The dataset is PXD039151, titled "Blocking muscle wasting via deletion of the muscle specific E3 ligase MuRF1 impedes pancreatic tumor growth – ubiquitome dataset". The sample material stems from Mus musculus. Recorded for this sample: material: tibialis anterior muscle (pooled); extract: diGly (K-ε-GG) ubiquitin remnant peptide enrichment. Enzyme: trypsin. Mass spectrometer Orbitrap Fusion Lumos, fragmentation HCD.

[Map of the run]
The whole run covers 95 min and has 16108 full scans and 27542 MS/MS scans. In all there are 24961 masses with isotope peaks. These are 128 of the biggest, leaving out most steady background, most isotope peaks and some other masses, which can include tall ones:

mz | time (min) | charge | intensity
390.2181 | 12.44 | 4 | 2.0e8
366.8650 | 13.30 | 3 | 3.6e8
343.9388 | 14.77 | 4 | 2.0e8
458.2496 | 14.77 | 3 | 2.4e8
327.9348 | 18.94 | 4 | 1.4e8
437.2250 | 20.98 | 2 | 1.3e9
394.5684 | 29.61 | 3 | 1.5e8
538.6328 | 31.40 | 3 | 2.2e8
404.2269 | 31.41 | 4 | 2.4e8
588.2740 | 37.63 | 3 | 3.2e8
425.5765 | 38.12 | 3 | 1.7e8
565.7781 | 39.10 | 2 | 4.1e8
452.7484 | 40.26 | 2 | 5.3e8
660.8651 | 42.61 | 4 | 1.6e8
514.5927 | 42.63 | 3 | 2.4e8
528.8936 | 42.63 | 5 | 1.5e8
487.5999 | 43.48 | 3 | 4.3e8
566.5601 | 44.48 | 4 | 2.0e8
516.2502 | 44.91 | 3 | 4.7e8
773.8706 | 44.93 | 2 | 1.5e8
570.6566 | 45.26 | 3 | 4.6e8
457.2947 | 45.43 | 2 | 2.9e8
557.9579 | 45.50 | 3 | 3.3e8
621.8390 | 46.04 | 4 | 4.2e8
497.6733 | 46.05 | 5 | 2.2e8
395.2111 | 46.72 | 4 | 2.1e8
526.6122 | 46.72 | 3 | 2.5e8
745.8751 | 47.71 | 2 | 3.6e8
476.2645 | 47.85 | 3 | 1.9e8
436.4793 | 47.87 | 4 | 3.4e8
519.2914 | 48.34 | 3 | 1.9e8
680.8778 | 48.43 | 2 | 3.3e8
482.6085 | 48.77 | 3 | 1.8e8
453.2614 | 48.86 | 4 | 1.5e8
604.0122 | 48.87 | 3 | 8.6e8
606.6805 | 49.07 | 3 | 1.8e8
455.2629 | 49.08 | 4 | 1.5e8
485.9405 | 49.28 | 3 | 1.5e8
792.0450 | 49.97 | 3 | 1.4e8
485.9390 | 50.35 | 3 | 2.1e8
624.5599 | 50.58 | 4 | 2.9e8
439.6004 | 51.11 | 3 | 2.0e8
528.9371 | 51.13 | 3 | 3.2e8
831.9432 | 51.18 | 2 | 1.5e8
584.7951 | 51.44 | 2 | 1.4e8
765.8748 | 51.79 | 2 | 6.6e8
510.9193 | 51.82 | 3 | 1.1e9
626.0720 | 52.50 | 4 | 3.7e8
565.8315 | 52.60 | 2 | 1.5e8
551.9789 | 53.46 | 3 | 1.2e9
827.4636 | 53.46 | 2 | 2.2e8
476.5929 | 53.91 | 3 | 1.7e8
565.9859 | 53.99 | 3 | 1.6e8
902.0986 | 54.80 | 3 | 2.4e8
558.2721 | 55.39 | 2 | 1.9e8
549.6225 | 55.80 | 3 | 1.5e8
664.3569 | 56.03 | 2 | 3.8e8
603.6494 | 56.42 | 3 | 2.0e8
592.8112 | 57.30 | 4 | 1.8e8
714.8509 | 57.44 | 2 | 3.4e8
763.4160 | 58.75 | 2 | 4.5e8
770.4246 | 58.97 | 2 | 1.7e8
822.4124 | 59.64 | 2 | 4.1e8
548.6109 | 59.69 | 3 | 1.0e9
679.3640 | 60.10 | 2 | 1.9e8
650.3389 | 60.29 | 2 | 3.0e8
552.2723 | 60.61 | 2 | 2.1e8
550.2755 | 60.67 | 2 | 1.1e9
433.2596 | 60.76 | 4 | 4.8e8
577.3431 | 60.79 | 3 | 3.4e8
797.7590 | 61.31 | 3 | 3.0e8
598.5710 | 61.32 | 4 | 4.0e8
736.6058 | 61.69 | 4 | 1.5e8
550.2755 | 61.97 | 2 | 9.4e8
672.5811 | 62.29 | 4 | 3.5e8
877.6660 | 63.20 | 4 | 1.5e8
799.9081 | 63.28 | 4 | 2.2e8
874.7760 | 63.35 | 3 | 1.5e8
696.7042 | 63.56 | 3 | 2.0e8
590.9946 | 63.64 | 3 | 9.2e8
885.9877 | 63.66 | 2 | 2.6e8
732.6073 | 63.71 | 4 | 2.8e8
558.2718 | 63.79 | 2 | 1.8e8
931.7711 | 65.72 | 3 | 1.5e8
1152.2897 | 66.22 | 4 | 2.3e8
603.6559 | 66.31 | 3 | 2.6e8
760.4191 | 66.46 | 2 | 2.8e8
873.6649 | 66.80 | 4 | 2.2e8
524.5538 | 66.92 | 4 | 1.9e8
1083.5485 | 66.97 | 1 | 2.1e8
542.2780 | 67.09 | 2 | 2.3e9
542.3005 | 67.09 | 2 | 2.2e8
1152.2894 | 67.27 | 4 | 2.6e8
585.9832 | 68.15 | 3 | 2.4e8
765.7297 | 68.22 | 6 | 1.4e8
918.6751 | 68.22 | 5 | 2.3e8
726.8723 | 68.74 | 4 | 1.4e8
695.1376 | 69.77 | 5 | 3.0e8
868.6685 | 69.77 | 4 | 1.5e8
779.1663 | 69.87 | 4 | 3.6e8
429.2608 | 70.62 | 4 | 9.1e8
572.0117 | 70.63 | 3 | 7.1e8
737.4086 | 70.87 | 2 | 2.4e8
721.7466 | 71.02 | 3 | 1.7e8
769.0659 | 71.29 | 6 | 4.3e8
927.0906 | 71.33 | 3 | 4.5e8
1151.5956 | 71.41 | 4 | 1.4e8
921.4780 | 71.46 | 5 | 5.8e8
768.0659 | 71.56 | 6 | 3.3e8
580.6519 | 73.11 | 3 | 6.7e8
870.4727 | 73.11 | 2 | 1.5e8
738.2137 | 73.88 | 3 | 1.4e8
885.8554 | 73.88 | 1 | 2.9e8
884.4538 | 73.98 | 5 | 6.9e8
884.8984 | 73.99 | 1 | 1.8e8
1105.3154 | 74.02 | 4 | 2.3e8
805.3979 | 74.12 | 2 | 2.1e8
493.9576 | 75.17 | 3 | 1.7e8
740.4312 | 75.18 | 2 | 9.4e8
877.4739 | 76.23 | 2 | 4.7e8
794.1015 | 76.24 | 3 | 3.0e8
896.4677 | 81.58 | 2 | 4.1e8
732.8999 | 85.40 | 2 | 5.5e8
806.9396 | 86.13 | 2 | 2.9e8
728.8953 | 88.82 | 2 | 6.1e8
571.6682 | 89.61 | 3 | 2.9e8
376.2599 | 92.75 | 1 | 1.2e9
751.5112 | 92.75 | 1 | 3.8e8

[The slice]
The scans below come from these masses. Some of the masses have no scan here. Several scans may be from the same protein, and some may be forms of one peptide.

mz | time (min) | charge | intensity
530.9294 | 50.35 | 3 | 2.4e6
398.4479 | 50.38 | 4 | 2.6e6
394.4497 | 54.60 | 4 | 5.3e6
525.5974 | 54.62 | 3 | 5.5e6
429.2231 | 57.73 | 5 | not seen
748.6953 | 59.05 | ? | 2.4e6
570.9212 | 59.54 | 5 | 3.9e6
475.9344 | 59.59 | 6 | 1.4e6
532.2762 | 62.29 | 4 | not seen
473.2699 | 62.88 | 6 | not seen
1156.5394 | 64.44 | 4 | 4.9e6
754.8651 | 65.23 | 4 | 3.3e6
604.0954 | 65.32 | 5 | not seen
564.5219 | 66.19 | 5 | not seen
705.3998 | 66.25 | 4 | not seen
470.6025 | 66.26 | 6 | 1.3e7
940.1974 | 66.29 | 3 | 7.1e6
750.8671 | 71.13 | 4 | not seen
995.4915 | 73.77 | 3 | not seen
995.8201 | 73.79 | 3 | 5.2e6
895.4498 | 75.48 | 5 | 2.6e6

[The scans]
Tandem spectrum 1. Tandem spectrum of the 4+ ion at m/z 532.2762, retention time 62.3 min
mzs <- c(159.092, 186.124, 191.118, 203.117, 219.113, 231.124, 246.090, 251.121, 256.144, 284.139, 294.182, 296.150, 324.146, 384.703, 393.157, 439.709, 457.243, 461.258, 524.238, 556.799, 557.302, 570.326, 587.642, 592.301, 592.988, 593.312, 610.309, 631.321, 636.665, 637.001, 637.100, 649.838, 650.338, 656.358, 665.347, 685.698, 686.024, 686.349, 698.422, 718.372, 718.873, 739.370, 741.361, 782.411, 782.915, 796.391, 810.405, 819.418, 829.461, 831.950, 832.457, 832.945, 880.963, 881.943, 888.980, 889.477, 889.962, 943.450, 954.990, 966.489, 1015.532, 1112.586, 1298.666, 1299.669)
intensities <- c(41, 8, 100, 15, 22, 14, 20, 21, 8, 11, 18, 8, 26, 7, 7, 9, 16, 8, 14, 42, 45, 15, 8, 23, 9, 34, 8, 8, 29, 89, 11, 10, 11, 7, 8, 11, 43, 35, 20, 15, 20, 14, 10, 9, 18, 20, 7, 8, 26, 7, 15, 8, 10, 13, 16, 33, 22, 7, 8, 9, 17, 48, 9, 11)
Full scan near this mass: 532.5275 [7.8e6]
First choice: AFMNVKHWPWMKLYFK
Confidence: 99%
Source protein: Myosin-4 (Myh4, Q5SX39) (or a close relative)
Peak labels:
ion	m/z
imm(W)	159.09
a2	191.12
b2	219.11
y2	294.18
int. FMN	393.16
y3	457.24
y8++	556.80
y8++ iso1	557.30
y4	570.33
y13+++	592.99
y14+++	636.67
y9++	649.84
y9++ iso1	650.34
int. PWMKL	656.36
y15+++	685.70
y5	698.42
y10++	718.37
y10++ iso1	718.87
y11++	782.41
y11++ iso1	782.92
b7-H2O	810.41
int. PWMKLY	819.42
y6	829.46
y12++	831.95
y13++	888.98
y13++ iso1	889.48
y7	1015.53
y8	1112.59
y9	1298.67
y9 iso1	1299.67

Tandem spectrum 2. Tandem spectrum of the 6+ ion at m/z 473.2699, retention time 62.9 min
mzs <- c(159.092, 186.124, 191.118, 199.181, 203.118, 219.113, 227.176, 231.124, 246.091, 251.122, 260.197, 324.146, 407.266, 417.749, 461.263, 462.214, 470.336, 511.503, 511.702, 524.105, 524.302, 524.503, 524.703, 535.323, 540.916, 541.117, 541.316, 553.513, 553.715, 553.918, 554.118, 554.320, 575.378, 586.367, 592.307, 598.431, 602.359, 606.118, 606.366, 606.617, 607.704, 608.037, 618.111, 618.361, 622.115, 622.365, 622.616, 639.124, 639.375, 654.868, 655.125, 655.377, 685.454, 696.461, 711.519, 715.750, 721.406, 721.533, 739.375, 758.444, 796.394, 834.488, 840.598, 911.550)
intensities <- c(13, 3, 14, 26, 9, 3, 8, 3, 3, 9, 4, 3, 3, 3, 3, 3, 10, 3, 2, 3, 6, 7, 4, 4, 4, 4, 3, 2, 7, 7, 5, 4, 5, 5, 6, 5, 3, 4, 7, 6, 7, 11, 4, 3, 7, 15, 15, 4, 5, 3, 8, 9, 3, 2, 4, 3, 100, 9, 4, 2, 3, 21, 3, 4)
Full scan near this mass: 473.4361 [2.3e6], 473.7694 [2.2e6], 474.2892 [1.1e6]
First choice: AFMNVKHWPWM(ox)KLYFKIKPLLK
Confidence: 55%
Other contenders: AFM(ox)NVKHWPWMKLYFKIKPLLK (prob. 30%)
Source protein: Myosin-4 (Myh4, Q5SX39) (or a close relative)
Peak labels under the best match:
ion	m/z
imm(W)	159.09
a2	191.12
b2	219.11
y2	260.20
y4	470.34
y9++	575.38
y5	598.43
y14+++	607.70
y14+++ iso1	608.04
y6	711.52

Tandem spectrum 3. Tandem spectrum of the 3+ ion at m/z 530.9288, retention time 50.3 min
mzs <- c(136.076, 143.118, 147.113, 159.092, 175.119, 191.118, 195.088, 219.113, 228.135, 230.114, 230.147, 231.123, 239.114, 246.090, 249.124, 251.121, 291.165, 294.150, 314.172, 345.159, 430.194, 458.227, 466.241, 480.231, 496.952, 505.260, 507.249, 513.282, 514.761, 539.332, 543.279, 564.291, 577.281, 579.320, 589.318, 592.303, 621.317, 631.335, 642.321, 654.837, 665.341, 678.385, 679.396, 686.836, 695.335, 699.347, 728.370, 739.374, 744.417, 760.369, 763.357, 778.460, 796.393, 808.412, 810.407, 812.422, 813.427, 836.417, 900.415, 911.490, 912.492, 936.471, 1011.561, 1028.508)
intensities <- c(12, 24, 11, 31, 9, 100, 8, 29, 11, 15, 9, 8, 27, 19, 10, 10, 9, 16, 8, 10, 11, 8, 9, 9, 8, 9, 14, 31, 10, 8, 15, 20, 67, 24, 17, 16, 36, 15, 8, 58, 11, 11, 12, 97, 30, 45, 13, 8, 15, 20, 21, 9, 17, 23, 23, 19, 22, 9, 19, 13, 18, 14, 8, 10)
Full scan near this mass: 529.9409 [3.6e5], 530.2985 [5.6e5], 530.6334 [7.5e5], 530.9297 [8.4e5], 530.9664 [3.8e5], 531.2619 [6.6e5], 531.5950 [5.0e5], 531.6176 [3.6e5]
Against scan 1, the neutral mass is about 535.31 Da lighter. The peaks in common include scan 1's b2. Shifted by that mass, divided by the ion's charge: that scan's y6 to 294.15 (y2 here), y7 to 480.23 (y3 here), y8 to 577.28 (y4 here), y9 to 763.36 (y5 here), y11++ to 514.76 (y7++ here).
First choice: AFMNVKHWPWM(ox)K
Confidence: 99%
Source protein: Myosin-4 (Myh4, Q5SX39) (or a close relative)
Peak labels:
ion	m/z
y1	147.11
imm(W)	159.09
a2	191.12
b2	219.11
int. MN	246.09
y2	294.15
int. MNV	345.16
y10+++	458.23
y3	480.23
y11+++	507.25
y4-CH4SO	513.28
y7++	514.76
y8++	564.29
y4	577.28
y9-CH4SO++	589.32
y9++	621.32
y10-CH4SO++	654.84
y10++	686.84
y11-CH4SO++	728.37
y11++	760.37
y5	763.36
b7-H2O	810.41
y6-CH4SO	836.42
y6	900.42
y7	1028.51

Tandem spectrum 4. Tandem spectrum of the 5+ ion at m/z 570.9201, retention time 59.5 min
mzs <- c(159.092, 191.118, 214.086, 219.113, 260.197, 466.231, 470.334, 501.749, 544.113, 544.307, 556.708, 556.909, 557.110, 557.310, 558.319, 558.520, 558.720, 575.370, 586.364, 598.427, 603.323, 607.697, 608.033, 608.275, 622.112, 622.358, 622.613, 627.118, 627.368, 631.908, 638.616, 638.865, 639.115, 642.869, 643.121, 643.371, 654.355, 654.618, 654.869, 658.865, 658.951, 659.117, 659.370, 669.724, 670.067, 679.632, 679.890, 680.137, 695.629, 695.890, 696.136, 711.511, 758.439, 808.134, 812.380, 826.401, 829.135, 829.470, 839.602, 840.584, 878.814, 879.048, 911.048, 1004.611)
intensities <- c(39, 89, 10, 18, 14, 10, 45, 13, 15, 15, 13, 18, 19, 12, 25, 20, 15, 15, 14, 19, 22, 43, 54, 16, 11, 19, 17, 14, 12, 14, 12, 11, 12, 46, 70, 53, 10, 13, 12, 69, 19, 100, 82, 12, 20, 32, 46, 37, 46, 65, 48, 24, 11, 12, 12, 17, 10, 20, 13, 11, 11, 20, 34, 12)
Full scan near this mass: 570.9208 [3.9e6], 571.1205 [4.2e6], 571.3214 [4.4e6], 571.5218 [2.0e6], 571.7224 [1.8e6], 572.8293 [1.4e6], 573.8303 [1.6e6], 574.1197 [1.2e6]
First choice: AFM(ox)NVKHWPWM(ox)KLYFKIKPLLK
Confidence: 98%
Source protein: Myosin-4 (Myh4, Q5SX39) (or a close relative)
Peak labels:
ion	m/z
imm(W)	159.09
a2	191.12
b2	219.11
y2	260.20
y4	470.33
y21^5	556.71
y21^5 iso1	556.91
y21^5 iso2	557.11
y21^5 iso3	557.31
y9++	575.37
y5	598.43
y14+++	607.70
y14+++ iso1	608.03
y10++	631.91
y15+++	669.72
y6	711.51
b7-H2O	826.40
y19+++	829.14
y19+++ iso1	829.47
y7	839.60
y14-CH4SO++	879.05
y14++	911.05

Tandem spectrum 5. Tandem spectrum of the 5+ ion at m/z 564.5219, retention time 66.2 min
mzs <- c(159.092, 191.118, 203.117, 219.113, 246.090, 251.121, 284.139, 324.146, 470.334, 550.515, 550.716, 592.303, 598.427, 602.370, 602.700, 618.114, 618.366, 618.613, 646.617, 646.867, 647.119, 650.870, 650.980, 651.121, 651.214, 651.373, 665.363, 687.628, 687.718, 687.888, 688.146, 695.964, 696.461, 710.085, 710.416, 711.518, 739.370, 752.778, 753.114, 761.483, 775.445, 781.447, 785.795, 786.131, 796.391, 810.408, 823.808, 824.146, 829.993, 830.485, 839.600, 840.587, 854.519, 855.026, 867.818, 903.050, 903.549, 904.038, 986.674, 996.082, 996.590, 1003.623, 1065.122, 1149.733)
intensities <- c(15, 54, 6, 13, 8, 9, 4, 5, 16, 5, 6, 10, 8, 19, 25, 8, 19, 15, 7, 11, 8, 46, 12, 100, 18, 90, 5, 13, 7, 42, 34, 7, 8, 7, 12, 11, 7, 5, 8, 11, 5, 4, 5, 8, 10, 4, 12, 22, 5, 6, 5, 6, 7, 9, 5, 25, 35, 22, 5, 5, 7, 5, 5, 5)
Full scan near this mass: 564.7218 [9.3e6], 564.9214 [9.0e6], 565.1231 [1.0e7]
Compared with scan 4, this peptide measures about 31.99 Da lighter. The peaks in common include scan 4's b2, y4, y5, y6 and y7.
First choice: AFMNVKHWPWMKLYFKIKPLLK
Confidence: 99%
Source protein: Myosin-4 (Myh4, Q5SX39) (or a close relative)
Peak labels:
ion	m/z
imm(W)	159.09
a2	191.12
b2	219.11
y4	470.33
y5	598.43
y14+++	602.37
y14+++ iso1	602.70
y11++	695.96
y11++ iso1	696.46
y16+++	710.09
y16+++ iso1	710.42
y6	711.52
y17+++	752.78
y17+++ iso1	753.11
y12++	761.48
y18+++	785.80
y18+++ iso1	786.13
b7-H2O	810.41
y19+++	823.81
y19+++ iso1	824.15
y7	839.60
y13++	854.52
y13++ iso1	855.03
y14++	903.05
y14++ iso1	903.55
y8	986.67
y15++	996.08
y15++ iso1	996.59
y9	1149.73

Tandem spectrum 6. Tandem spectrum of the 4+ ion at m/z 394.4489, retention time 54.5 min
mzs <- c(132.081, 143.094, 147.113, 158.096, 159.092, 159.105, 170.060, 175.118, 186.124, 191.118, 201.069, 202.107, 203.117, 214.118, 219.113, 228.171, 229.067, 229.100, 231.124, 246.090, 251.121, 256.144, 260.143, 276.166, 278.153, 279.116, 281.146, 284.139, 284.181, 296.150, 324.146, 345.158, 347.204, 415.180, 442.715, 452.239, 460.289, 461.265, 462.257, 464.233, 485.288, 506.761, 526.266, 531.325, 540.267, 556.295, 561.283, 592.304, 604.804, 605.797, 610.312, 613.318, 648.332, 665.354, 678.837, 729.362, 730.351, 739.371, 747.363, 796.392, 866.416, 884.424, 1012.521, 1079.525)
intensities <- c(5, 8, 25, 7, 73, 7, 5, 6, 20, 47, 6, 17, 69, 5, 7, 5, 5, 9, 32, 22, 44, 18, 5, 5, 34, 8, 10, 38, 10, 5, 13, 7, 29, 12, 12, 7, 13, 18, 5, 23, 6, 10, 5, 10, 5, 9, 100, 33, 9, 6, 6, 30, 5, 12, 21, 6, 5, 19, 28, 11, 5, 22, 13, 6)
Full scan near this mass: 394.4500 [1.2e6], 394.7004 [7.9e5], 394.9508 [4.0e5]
Against scan 3, the neutral mass is about 16.00 Da lighter. Shared peaks include that scan's b2 and y1. Moved by the same mass: that scan's y2 to 278.15, y3 to 464.23, y4 to 561.28, y5 to 747.36, y6 to 884.42.
First choice: AFMNVKHWPWMK
Confidence: 99%
Source protein: Myosin-4 (Myh4, Q5SX39) (or a close relative)
Peak labels:
ion	m/z
y1	147.11
imm(W)	159.09
int. NV-CO	186.12
a2	191.12
int. NV	214.12
b2	219.11
int. VK	228.17
int. MN	246.09
int. FM-CO	251.12
int. WP-CO	256.14
y2-H2O	260.14
y2	278.15
int. FM	279.12
y4++	281.15
int. WP	284.14
int. HW-CO	296.15
int. HW	324.15
int. MNV	345.16
int. PWM	415.18
y6++	442.72
int. KHW	452.24
y3	464.23
y7++	506.76
y8++	556.30
y4	561.28
y9-NH3++	604.80
y9++	613.32
y10++	678.84
y5	747.36
y6	884.42
y7	1012.52

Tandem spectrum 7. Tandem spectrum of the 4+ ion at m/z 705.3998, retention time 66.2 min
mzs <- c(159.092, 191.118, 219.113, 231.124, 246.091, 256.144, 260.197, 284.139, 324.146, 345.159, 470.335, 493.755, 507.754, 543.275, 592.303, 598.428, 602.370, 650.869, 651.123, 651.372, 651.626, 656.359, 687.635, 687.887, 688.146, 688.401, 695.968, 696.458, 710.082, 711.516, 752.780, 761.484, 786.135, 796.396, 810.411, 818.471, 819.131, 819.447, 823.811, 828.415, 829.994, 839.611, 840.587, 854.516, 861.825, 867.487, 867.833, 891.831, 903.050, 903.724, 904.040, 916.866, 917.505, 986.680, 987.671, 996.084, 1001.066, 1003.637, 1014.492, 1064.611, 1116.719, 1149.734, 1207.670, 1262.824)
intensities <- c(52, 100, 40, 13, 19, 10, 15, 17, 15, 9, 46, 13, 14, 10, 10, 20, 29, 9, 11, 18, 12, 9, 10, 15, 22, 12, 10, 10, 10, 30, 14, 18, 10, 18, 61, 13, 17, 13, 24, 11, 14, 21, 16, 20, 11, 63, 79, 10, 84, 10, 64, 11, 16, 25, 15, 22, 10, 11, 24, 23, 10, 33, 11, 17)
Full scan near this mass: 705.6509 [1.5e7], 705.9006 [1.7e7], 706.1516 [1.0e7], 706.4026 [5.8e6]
Same neutral mass as scan 5, at another charge and at about the same time. Shared peaks include scan 5's y12++, y13++, y14++, y14+++, y15++, y16+++, y17+++ and y19+++.
First choice: AFMNVKHWPWMKLYFKIKPLLK
Confidence: 99%
Source protein: Myosin-4 (Myh4, Q5SX39) (or a close relative)
Peak labels:
ion	m/z
imm(W)	159.09
a2	191.12
b2	219.11
int. MN	246.09
int. WP-CO	256.14
y2	260.20
int. WP	284.14
int. HW	324.15
int. MNV	345.16
y4	470.34
b8++	507.75
int. PWMK	543.28
y5	598.43
y14+++	602.37
int. PWMKL	656.36
y11++	695.97
y16+++	710.08
y6	711.52
y17+++	752.78
y12++	761.48
b7-H2O	810.41
y19+++	823.81
b7	828.42
y7	839.61
y13++	854.52
y20+++	867.49
y14++	903.05
y8	986.68
y15++	996.08
b8	1014.49
y16++	1064.61
y9	1149.73
y10	1262.82

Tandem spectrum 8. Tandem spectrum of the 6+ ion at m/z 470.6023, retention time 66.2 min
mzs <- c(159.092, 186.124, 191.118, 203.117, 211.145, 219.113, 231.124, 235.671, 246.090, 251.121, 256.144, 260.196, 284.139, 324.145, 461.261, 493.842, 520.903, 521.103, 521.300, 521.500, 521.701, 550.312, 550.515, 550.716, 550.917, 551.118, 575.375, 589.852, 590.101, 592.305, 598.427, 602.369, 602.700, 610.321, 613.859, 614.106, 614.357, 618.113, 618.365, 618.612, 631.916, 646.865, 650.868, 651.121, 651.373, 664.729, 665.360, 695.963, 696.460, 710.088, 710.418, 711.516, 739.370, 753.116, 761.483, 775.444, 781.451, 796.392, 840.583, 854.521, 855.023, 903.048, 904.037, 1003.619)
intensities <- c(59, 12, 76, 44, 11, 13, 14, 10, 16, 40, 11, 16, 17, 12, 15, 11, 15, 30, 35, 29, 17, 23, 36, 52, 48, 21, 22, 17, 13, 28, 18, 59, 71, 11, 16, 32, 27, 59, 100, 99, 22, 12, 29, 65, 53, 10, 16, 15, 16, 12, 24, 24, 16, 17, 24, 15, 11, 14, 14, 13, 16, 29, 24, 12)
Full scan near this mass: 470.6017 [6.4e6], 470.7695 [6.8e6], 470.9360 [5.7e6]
The same neutral mass as scan 7, at another charge and at about the same time. Shared peaks include that scan's y5, y6, y11++, y12++, y13++, y14++, y14+++ and y16+++.
First choice: AFMNVKHWPWMKLYFKIKPLLK
Confidence: 99%
Source protein: Myosin-4 (Myh4, Q5SX39) (or a close relative)
Peak labels:
ion	m/z
imm(W)	159.09
a2	191.12
b2	219.11
y4++	235.67
y2	260.20
y8++	493.84
y9++	575.38
y5	598.43
y14+++	602.37
y14+++ iso1	602.70
y10++	631.92
y11++	695.96
y11++ iso1	696.46
y16+++	710.09
y16+++ iso1	710.42
y6	711.52
y12++	761.48
y13++	854.52
y13++ iso1	855.02
y14++	903.05

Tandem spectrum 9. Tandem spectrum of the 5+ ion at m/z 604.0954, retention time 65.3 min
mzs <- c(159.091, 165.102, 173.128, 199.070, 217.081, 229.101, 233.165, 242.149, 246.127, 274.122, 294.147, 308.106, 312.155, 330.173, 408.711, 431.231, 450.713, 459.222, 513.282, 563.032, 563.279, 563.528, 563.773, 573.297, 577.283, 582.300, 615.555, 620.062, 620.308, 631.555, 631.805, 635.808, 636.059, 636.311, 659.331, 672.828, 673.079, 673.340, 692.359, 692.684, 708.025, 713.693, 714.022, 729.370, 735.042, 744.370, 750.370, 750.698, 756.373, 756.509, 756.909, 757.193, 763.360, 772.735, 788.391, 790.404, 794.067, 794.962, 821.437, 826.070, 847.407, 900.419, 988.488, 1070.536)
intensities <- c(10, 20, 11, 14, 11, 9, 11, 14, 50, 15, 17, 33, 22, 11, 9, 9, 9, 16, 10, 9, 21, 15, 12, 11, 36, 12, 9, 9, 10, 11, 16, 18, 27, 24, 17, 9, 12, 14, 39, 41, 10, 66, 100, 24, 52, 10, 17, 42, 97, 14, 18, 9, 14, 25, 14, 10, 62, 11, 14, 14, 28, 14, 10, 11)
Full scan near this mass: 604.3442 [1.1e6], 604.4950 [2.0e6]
Against scan 3, this peptide measures about 1425.68 Da heavier. Shared peaks include that scan's y2, y4, y5 and y6.
First choice: ESIFC(cam)IQYNVRAFM(ox)NVKHWPWM(ox)K
Confidence: 90%
Source protein: Myosin-4 (Myh4, Q5SX39) (or a close relative)
Peak labels:
ion	m/z
imm(W)	159.09
b2-H2O	199.07
b2	217.08
y2	294.15
b3-H2O	312.16
y6++	450.71
b4-H2O	459.22
y4-CH4SO	513.28
y4	577.28
y15+++	659.33
y16+++	713.69
y16+++ iso1	714.02
y17+++	756.37
y5	763.36
y18+++	794.07
y19+++	847.41
y6	900.42
y15++	988.49

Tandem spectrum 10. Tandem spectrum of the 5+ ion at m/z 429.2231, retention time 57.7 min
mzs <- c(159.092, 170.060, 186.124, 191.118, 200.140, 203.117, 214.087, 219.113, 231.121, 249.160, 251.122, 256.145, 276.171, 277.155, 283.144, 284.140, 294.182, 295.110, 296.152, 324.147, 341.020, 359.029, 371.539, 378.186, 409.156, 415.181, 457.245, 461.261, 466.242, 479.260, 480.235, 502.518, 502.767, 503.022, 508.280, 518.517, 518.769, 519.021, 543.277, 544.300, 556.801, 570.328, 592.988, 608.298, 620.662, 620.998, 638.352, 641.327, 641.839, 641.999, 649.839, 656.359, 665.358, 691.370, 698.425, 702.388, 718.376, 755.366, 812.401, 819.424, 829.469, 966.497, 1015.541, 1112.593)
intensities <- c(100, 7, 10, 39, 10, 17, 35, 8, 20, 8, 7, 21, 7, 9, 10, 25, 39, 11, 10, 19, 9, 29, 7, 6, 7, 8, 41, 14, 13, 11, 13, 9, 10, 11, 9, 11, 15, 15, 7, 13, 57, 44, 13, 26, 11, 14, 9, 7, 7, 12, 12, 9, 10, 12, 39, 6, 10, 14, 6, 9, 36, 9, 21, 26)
Relative to scan 1, this peptide measures about 16.00 Da heavier. The peaks in common include that scan's y5, y6, y7, y8, y8++, y9++, y10++ and y13+++. Shifted by that mass, divided by the ion's charge: that scan's y14+++ to 642.00.
First choice: AFM(ox)NVKHWPWMKLYFK
Confidence: 99%
Source protein: Myosin-4 (Myh4, Q5SX39) (or a close relative)
Peak labels:
ion	m/z
imm(W)	159.09
a2	191.12
b2	219.11
int. WP-CO	256.15
y2-H2O	276.17
y6+++	277.16
int. WP	284.14
y2	294.18
int. FM(ox)	295.11
int. HW-CO	296.15
int. HW	324.15
y8+++	371.54
int. FM(ox)N	409.16
int. PWM	415.18
y3	457.25
y7++	508.28
int. PWMK	543.28
y8++	556.80
y4	570.33
y13+++	592.99
y9-NH3++	641.33
y14+++	642.00
y9++	649.84
int. PWMKL	656.36
y5	698.43
y10++	718.38
int. PWMKLY	819.42
y6	829.47
b8-CH4SO	966.50
y7	1015.54
y8	1112.59

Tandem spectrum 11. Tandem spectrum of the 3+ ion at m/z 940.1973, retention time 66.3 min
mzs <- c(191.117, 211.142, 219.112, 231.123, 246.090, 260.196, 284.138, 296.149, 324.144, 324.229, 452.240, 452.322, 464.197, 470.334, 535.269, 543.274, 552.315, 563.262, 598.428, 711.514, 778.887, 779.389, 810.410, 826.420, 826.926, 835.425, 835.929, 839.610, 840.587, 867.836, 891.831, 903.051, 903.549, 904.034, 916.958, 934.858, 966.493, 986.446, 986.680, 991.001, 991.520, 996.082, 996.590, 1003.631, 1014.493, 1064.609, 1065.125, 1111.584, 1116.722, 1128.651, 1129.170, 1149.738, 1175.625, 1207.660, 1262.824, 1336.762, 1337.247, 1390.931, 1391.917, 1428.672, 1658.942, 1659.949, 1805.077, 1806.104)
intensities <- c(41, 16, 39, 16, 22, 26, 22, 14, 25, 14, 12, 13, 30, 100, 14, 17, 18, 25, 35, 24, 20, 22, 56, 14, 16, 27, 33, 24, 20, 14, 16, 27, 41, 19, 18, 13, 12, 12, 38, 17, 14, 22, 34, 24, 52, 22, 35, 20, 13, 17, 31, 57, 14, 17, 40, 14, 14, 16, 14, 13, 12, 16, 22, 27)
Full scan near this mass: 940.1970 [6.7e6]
Same neutral mass as scan 7, at another charge and at about the same time. Shared peaks include scan 7's y6, y7, y8, y9, y10, y14++, y15++ and y16++.
First choice: AFMNVKHWPWMKLYFKIKPLLK
Confidence: 99%
Source protein: Myosin-4 (Myh4, Q5SX39) (or a close relative)
Peak labels:
ion	m/z
a2	191.12
int. PL	211.14
b2	219.11
int. MN	246.09
y2	260.20
int. WP	284.14
int. HW-CO	296.15
int. HW	324.14
int. PLL	324.23
int. KHW	452.24
y4-H2O	452.32
b4	464.20
y4	470.33
a5	535.27
int. PWMK	543.27
int. KLYF	552.32
b5	563.26
y5	598.43
y6	711.51
b12++	778.89
b12++ iso1	779.39
b7-H2O	810.41
b13-H2O++	826.42
b13-NH3++	826.93
b13++	835.43
b13++ iso1	835.93
y7	839.61
y14++	903.05
y14++ iso1	903.55
b14++	916.96
y8	986.68
y15++	996.08
y15++ iso1	996.59
b8	1014.49
y16++	1064.61
y17++	1128.65
y9	1149.74
y10	1262.82
b21++	1336.76
y11	1390.93
b11	1428.67
y14	1805.08

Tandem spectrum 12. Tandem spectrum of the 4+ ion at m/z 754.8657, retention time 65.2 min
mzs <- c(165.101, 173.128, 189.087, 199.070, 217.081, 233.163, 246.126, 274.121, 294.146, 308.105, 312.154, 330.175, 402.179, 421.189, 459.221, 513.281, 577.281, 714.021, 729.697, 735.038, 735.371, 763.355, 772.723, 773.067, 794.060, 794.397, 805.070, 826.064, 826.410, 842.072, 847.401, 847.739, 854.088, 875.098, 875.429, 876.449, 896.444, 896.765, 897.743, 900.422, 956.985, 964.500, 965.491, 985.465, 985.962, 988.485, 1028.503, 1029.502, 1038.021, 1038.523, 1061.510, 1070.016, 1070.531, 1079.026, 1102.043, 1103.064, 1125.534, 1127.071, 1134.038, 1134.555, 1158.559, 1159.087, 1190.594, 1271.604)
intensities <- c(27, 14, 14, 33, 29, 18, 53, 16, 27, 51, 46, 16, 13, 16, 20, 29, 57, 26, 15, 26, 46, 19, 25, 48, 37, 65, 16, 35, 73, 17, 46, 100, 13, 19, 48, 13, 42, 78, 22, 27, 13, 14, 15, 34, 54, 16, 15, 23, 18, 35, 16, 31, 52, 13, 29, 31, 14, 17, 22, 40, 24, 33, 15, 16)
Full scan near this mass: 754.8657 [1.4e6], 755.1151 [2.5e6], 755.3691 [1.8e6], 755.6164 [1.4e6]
Same neutral mass as scan 9, in a different charge state and at about the same time. Shared peaks include that scan's b2, y2, y4, y5, y6, y15++, y18+++ and y19+++.
First choice: ESIFC(cam)IQYNVRAFM(ox)NVKHWPWM(ox)K
Confidence: 99%
Source protein: Myosin-4 (Myh4, Q5SX39) (or a close relative)
Peak labels:
ion	m/z
a2	189.09
b2-H2O	199.07
b2	217.08
y2	294.15
b3-H2O	312.15
int. C(cam)IQ	402.18
int. IFC(cam)	421.19
b4-H2O	459.22
y4-CH4SO	513.28
y4	577.28
y5	763.36
y18+++	794.06
y18+++ iso1	794.40
y19+++	847.40
y19+++ iso1	847.74
y6	900.42
b16-H2O++	985.96
y15++	988.49
y7	1028.50
y16-CH4SO++	1038.02
y16-CH4SO++ iso1	1038.52
y16-NH3++	1061.51
y16++	1070.02
y17-CH4SO++	1102.04
y17-NH3++	1125.53
y17++	1134.04
y18++	1190.59

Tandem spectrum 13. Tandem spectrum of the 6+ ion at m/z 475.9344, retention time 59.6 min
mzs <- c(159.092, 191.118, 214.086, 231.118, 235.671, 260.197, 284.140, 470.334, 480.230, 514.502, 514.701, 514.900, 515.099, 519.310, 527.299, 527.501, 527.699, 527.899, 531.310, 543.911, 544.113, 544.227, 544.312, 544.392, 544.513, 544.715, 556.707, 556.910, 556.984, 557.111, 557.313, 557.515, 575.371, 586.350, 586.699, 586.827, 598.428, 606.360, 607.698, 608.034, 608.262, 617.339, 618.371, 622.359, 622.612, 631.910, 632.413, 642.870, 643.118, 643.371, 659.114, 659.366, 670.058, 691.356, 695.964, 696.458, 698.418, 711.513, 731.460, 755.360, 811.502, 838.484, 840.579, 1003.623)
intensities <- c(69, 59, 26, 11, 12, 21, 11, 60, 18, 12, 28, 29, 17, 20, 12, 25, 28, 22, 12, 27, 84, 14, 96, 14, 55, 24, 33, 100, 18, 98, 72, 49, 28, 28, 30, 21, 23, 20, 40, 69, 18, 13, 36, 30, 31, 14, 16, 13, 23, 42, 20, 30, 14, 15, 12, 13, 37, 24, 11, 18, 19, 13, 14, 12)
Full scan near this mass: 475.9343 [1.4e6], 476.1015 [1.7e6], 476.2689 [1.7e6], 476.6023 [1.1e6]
Same neutral mass as scan 4, in a different charge state and at about the same time. Recurring here: scan 4's y2, y4, y5, y6, y9++, y10++ and y14+++.
First choice: AFM(ox)NVKHWPWM(ox)KLYFKIKPLLK
Confidence: 90%
Source protein: Myosin-4 (Myh4, Q5SX39) (or a close relative)
Peak labels:
ion	m/z
imm(W)	159.09
a2	191.12
y4++	235.67
y2	260.20
y4	470.33
y9++	575.37
y5	598.43
y14+++	607.70
y14+++ iso1	608.03
y10++	631.91
y10++ iso1	632.41
y11++	695.96
y6	711.51

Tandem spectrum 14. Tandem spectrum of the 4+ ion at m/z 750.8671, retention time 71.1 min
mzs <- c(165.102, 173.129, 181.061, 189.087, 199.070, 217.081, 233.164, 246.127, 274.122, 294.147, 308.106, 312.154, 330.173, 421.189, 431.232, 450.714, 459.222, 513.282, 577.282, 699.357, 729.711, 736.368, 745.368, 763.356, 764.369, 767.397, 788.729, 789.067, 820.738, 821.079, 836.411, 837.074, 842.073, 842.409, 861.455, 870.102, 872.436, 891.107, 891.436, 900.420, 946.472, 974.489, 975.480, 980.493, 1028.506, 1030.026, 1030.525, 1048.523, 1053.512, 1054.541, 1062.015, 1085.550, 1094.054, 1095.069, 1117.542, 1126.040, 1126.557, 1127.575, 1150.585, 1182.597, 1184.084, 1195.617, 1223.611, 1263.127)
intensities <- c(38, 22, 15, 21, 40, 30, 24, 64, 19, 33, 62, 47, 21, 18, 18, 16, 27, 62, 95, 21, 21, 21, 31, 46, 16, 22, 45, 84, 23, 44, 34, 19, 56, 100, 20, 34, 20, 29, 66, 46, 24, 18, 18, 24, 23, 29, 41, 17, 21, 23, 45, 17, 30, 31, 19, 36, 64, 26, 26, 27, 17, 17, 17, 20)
Compared with scan 12, this peptide measures about 15.99 Da lighter. Shared peaks include scan 12's b2, y2, y4, y5, y6 and y7. Shifted by that mass, divided by the ion's charge: scan 12's y15++ to 980.49, y16++ to 1062.02, y17++ to 1126.04, y18++ to 1182.60, y18+++ to 788.73.
First choice: ESIFC(cam)IQYNVRAFMNVKHWPWM(ox)K
Confidence: 99%
Source protein: Myosin-4 (Myh4, Q5SX39) (or a close relative)
Peak labels:
ion	m/z
a2	189.09
b2-H2O	199.07
b2	217.08
y2	294.15
b3-H2O	312.15
int. IFC(cam)	421.19
y6++	450.71
b4-H2O	459.22
y4-CH4SO	513.28
y4	577.28
y5-CH4SO	699.36
y5	763.36
y18+++	788.73
y18+++ iso1	789.07
y19+++	842.07
y19+++ iso1	842.41
y20+++	891.11
y20+++ iso1	891.44
y6	900.42
y15++	980.49
y7	1028.51
y16-CH4SO++	1030.03
y16-CH4SO++ iso1	1030.53
y16-NH3++	1053.51
y16++	1062.02
y17-CH4SO++	1094.05
y17-NH3++	1117.54
y17++	1126.04
y8	1127.58
y18++	1182.60

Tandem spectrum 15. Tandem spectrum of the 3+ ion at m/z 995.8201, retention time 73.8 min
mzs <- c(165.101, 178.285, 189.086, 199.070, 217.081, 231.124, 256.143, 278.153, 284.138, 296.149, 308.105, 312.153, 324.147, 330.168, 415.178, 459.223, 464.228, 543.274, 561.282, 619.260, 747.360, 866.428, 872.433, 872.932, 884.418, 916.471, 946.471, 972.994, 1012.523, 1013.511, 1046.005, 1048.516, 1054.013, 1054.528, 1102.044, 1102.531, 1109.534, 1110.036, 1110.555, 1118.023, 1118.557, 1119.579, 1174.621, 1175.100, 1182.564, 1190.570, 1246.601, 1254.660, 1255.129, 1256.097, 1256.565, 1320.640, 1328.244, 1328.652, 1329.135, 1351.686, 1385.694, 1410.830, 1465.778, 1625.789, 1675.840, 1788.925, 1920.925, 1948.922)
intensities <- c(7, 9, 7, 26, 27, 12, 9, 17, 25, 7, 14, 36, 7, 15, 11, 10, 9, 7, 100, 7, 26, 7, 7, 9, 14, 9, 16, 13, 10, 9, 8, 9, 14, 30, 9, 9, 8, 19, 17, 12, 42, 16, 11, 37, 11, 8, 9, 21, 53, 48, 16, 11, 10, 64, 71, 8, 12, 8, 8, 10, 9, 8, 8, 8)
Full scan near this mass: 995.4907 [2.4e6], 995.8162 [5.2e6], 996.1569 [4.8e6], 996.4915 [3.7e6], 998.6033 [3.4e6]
Against scan 14, this peptide measures about 15.00 Da lighter. Recurring here: that scan's b2. Moved by the same mass, divided by the ion's charge: scan 14's y15++ to 972.99, y16++ to 1054.53, y17++ to 1118.56, y18++ to 1175.10.
First choice: ESIFC(cam)IQYNVRAFMN(deam)VKHWPWMK
Confidence: 70%
Other contenders: ESIFC(cam)IQYN(deam)VRAFMNVKHWPWMK (prob. 20%)
Source protein: Myosin-4 (Myh4, Q5SX39) (or a close relative)
Peak labels under the best match:
ion	m/z
a2	189.09
b2-H2O	199.07
b2	217.08
y2	278.15
b3-H2O	312.15
int. HW	324.15
b3	330.17
int. PWM	415.18
b4-H2O	459.22
y3	464.23
y4-H2O	543.27
y4	561.28
b5-H2O	619.26
y5	747.36
y13++	866.43
y6	884.42
y15++	972.99
y7	1012.52
y16-NH3++	1046.01
y16++	1054.53
y17-NH3++	1110.04
y17++	1118.56
y18++	1175.10
y19-NH3++	1246.60
y19++	1255.13
y20++	1328.65

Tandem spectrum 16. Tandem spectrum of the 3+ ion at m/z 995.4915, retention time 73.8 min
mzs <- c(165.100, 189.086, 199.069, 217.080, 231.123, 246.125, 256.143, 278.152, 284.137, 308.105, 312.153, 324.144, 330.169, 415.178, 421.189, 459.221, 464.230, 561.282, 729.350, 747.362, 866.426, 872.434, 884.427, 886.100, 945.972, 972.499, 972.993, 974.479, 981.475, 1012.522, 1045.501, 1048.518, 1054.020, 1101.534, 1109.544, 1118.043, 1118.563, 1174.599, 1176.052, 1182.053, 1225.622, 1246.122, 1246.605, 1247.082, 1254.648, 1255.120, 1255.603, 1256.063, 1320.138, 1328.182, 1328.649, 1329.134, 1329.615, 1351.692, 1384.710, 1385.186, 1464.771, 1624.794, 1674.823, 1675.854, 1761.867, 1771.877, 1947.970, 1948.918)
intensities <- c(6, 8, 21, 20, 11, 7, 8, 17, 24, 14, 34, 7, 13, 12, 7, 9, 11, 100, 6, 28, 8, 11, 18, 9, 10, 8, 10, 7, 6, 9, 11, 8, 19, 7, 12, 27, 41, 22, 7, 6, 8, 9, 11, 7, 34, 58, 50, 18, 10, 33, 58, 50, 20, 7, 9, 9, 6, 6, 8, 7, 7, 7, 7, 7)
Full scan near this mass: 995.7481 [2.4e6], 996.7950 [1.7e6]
Compared with scan 14, this peptide measures about 15.99 Da lighter. The peaks in common include scan 14's b2. Shifted by that mass: that scan's y2 to 278.15, y4 to 561.28, y5 to 747.36, y6 to 884.43, y7 to 1012.52.
First choice: ESIFC(cam)IQYNVRAFMNVKHWPWMK
Confidence: 99%
Source protein: Myosin-4 (Myh4, Q5SX39) (or a close relative)
Peak labels:
ion	m/z
a2	189.09
b2-H2O	199.07
b2	217.08
y2	278.15
b3-H2O	312.15
b3	330.17
int. PWM	415.18
int. IFC(cam)	421.19
b4-H2O	459.22
y3	464.23
y4	561.28
y5	747.36
y6	884.43
y15++	972.50
y15++ iso1	972.99
y7	1012.52
y16-NH3++	1045.50
y16++	1054.02
y17-NH3++	1109.54
y17++	1118.04
y18++	1174.60
y9	1225.62
y19-NH3++	1246.12
y21++	1384.71

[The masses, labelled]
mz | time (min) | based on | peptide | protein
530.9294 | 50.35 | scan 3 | AFMNVKHWPWM(ox)K | Myh4 (or a close relative)
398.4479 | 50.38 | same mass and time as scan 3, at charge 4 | AFMNVKHWPWM(ox)K | Myh4 (or a close relative)
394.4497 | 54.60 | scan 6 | AFMNVKHWPWMK | Myh4 (or a close relative)
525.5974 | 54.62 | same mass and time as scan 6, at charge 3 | AFMNVKHWPWMK | Myh4 (or a close relative)
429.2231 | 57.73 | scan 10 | AFM(ox)NVKHWPWMKLYFK | Myh4 (or a close relative)
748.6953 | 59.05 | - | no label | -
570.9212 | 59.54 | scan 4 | AFM(ox)NVKHWPWM(ox)KLYFKIKPLLK | Myh4 (or a close relative)
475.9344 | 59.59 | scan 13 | AFM(ox)NVKHWPWM(ox)KLYFKIKPLLK | Myh4 (or a close relative)
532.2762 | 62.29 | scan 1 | AFMNVKHWPWMKLYFK | Myh4 (or a close relative)
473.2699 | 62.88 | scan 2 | AFMNVKHWPWM(ox)KLYFKIKPLLK (site uncertain) | Myh4 (or a close relative)
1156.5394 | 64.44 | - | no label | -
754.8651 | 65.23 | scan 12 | ESIFC(cam)IQYNVRAFM(ox)NVKHWPWM(ox)K | Myh4 (or a close relative)
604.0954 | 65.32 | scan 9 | ESIFC(cam)IQYNVRAFM(ox)NVKHWPWM(ox)K | Myh4 (or a close relative)
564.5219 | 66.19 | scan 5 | AFMNVKHWPWMKLYFKIKPLLK | Myh4 (or a close relative)
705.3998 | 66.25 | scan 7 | AFMNVKHWPWMKLYFKIKPLLK | Myh4 (or a close relative)
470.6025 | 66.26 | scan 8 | AFMNVKHWPWMKLYFKIKPLLK | Myh4 (or a close relative)
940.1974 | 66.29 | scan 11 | AFMNVKHWPWMKLYFKIKPLLK | Myh4 (or a close relative)
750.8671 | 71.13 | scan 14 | ESIFC(cam)IQYNVRAFMNVKHWPWM(ox)K | Myh4 (or a close relative)
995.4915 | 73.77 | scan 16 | ESIFC(cam)IQYNVRAFMNVKHWPWMK | Myh4 (or a close relative)
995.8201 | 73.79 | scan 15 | ESIFC(cam)IQYNVRAFMN(deam)VKHWPWMK (site uncertain) | Myh4 (or a close relative)
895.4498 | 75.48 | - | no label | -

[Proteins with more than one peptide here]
- Scans 1, 2, 3, 4, 5, 6, 7, 8, 9, 10, 11, 12, 13, 14, 15 and 16: 4 peptides of Myosin-4 (Myh4, Q5SX39). These scans cover residues 813-845 of its 1939 residues. Each could also come from a close relative.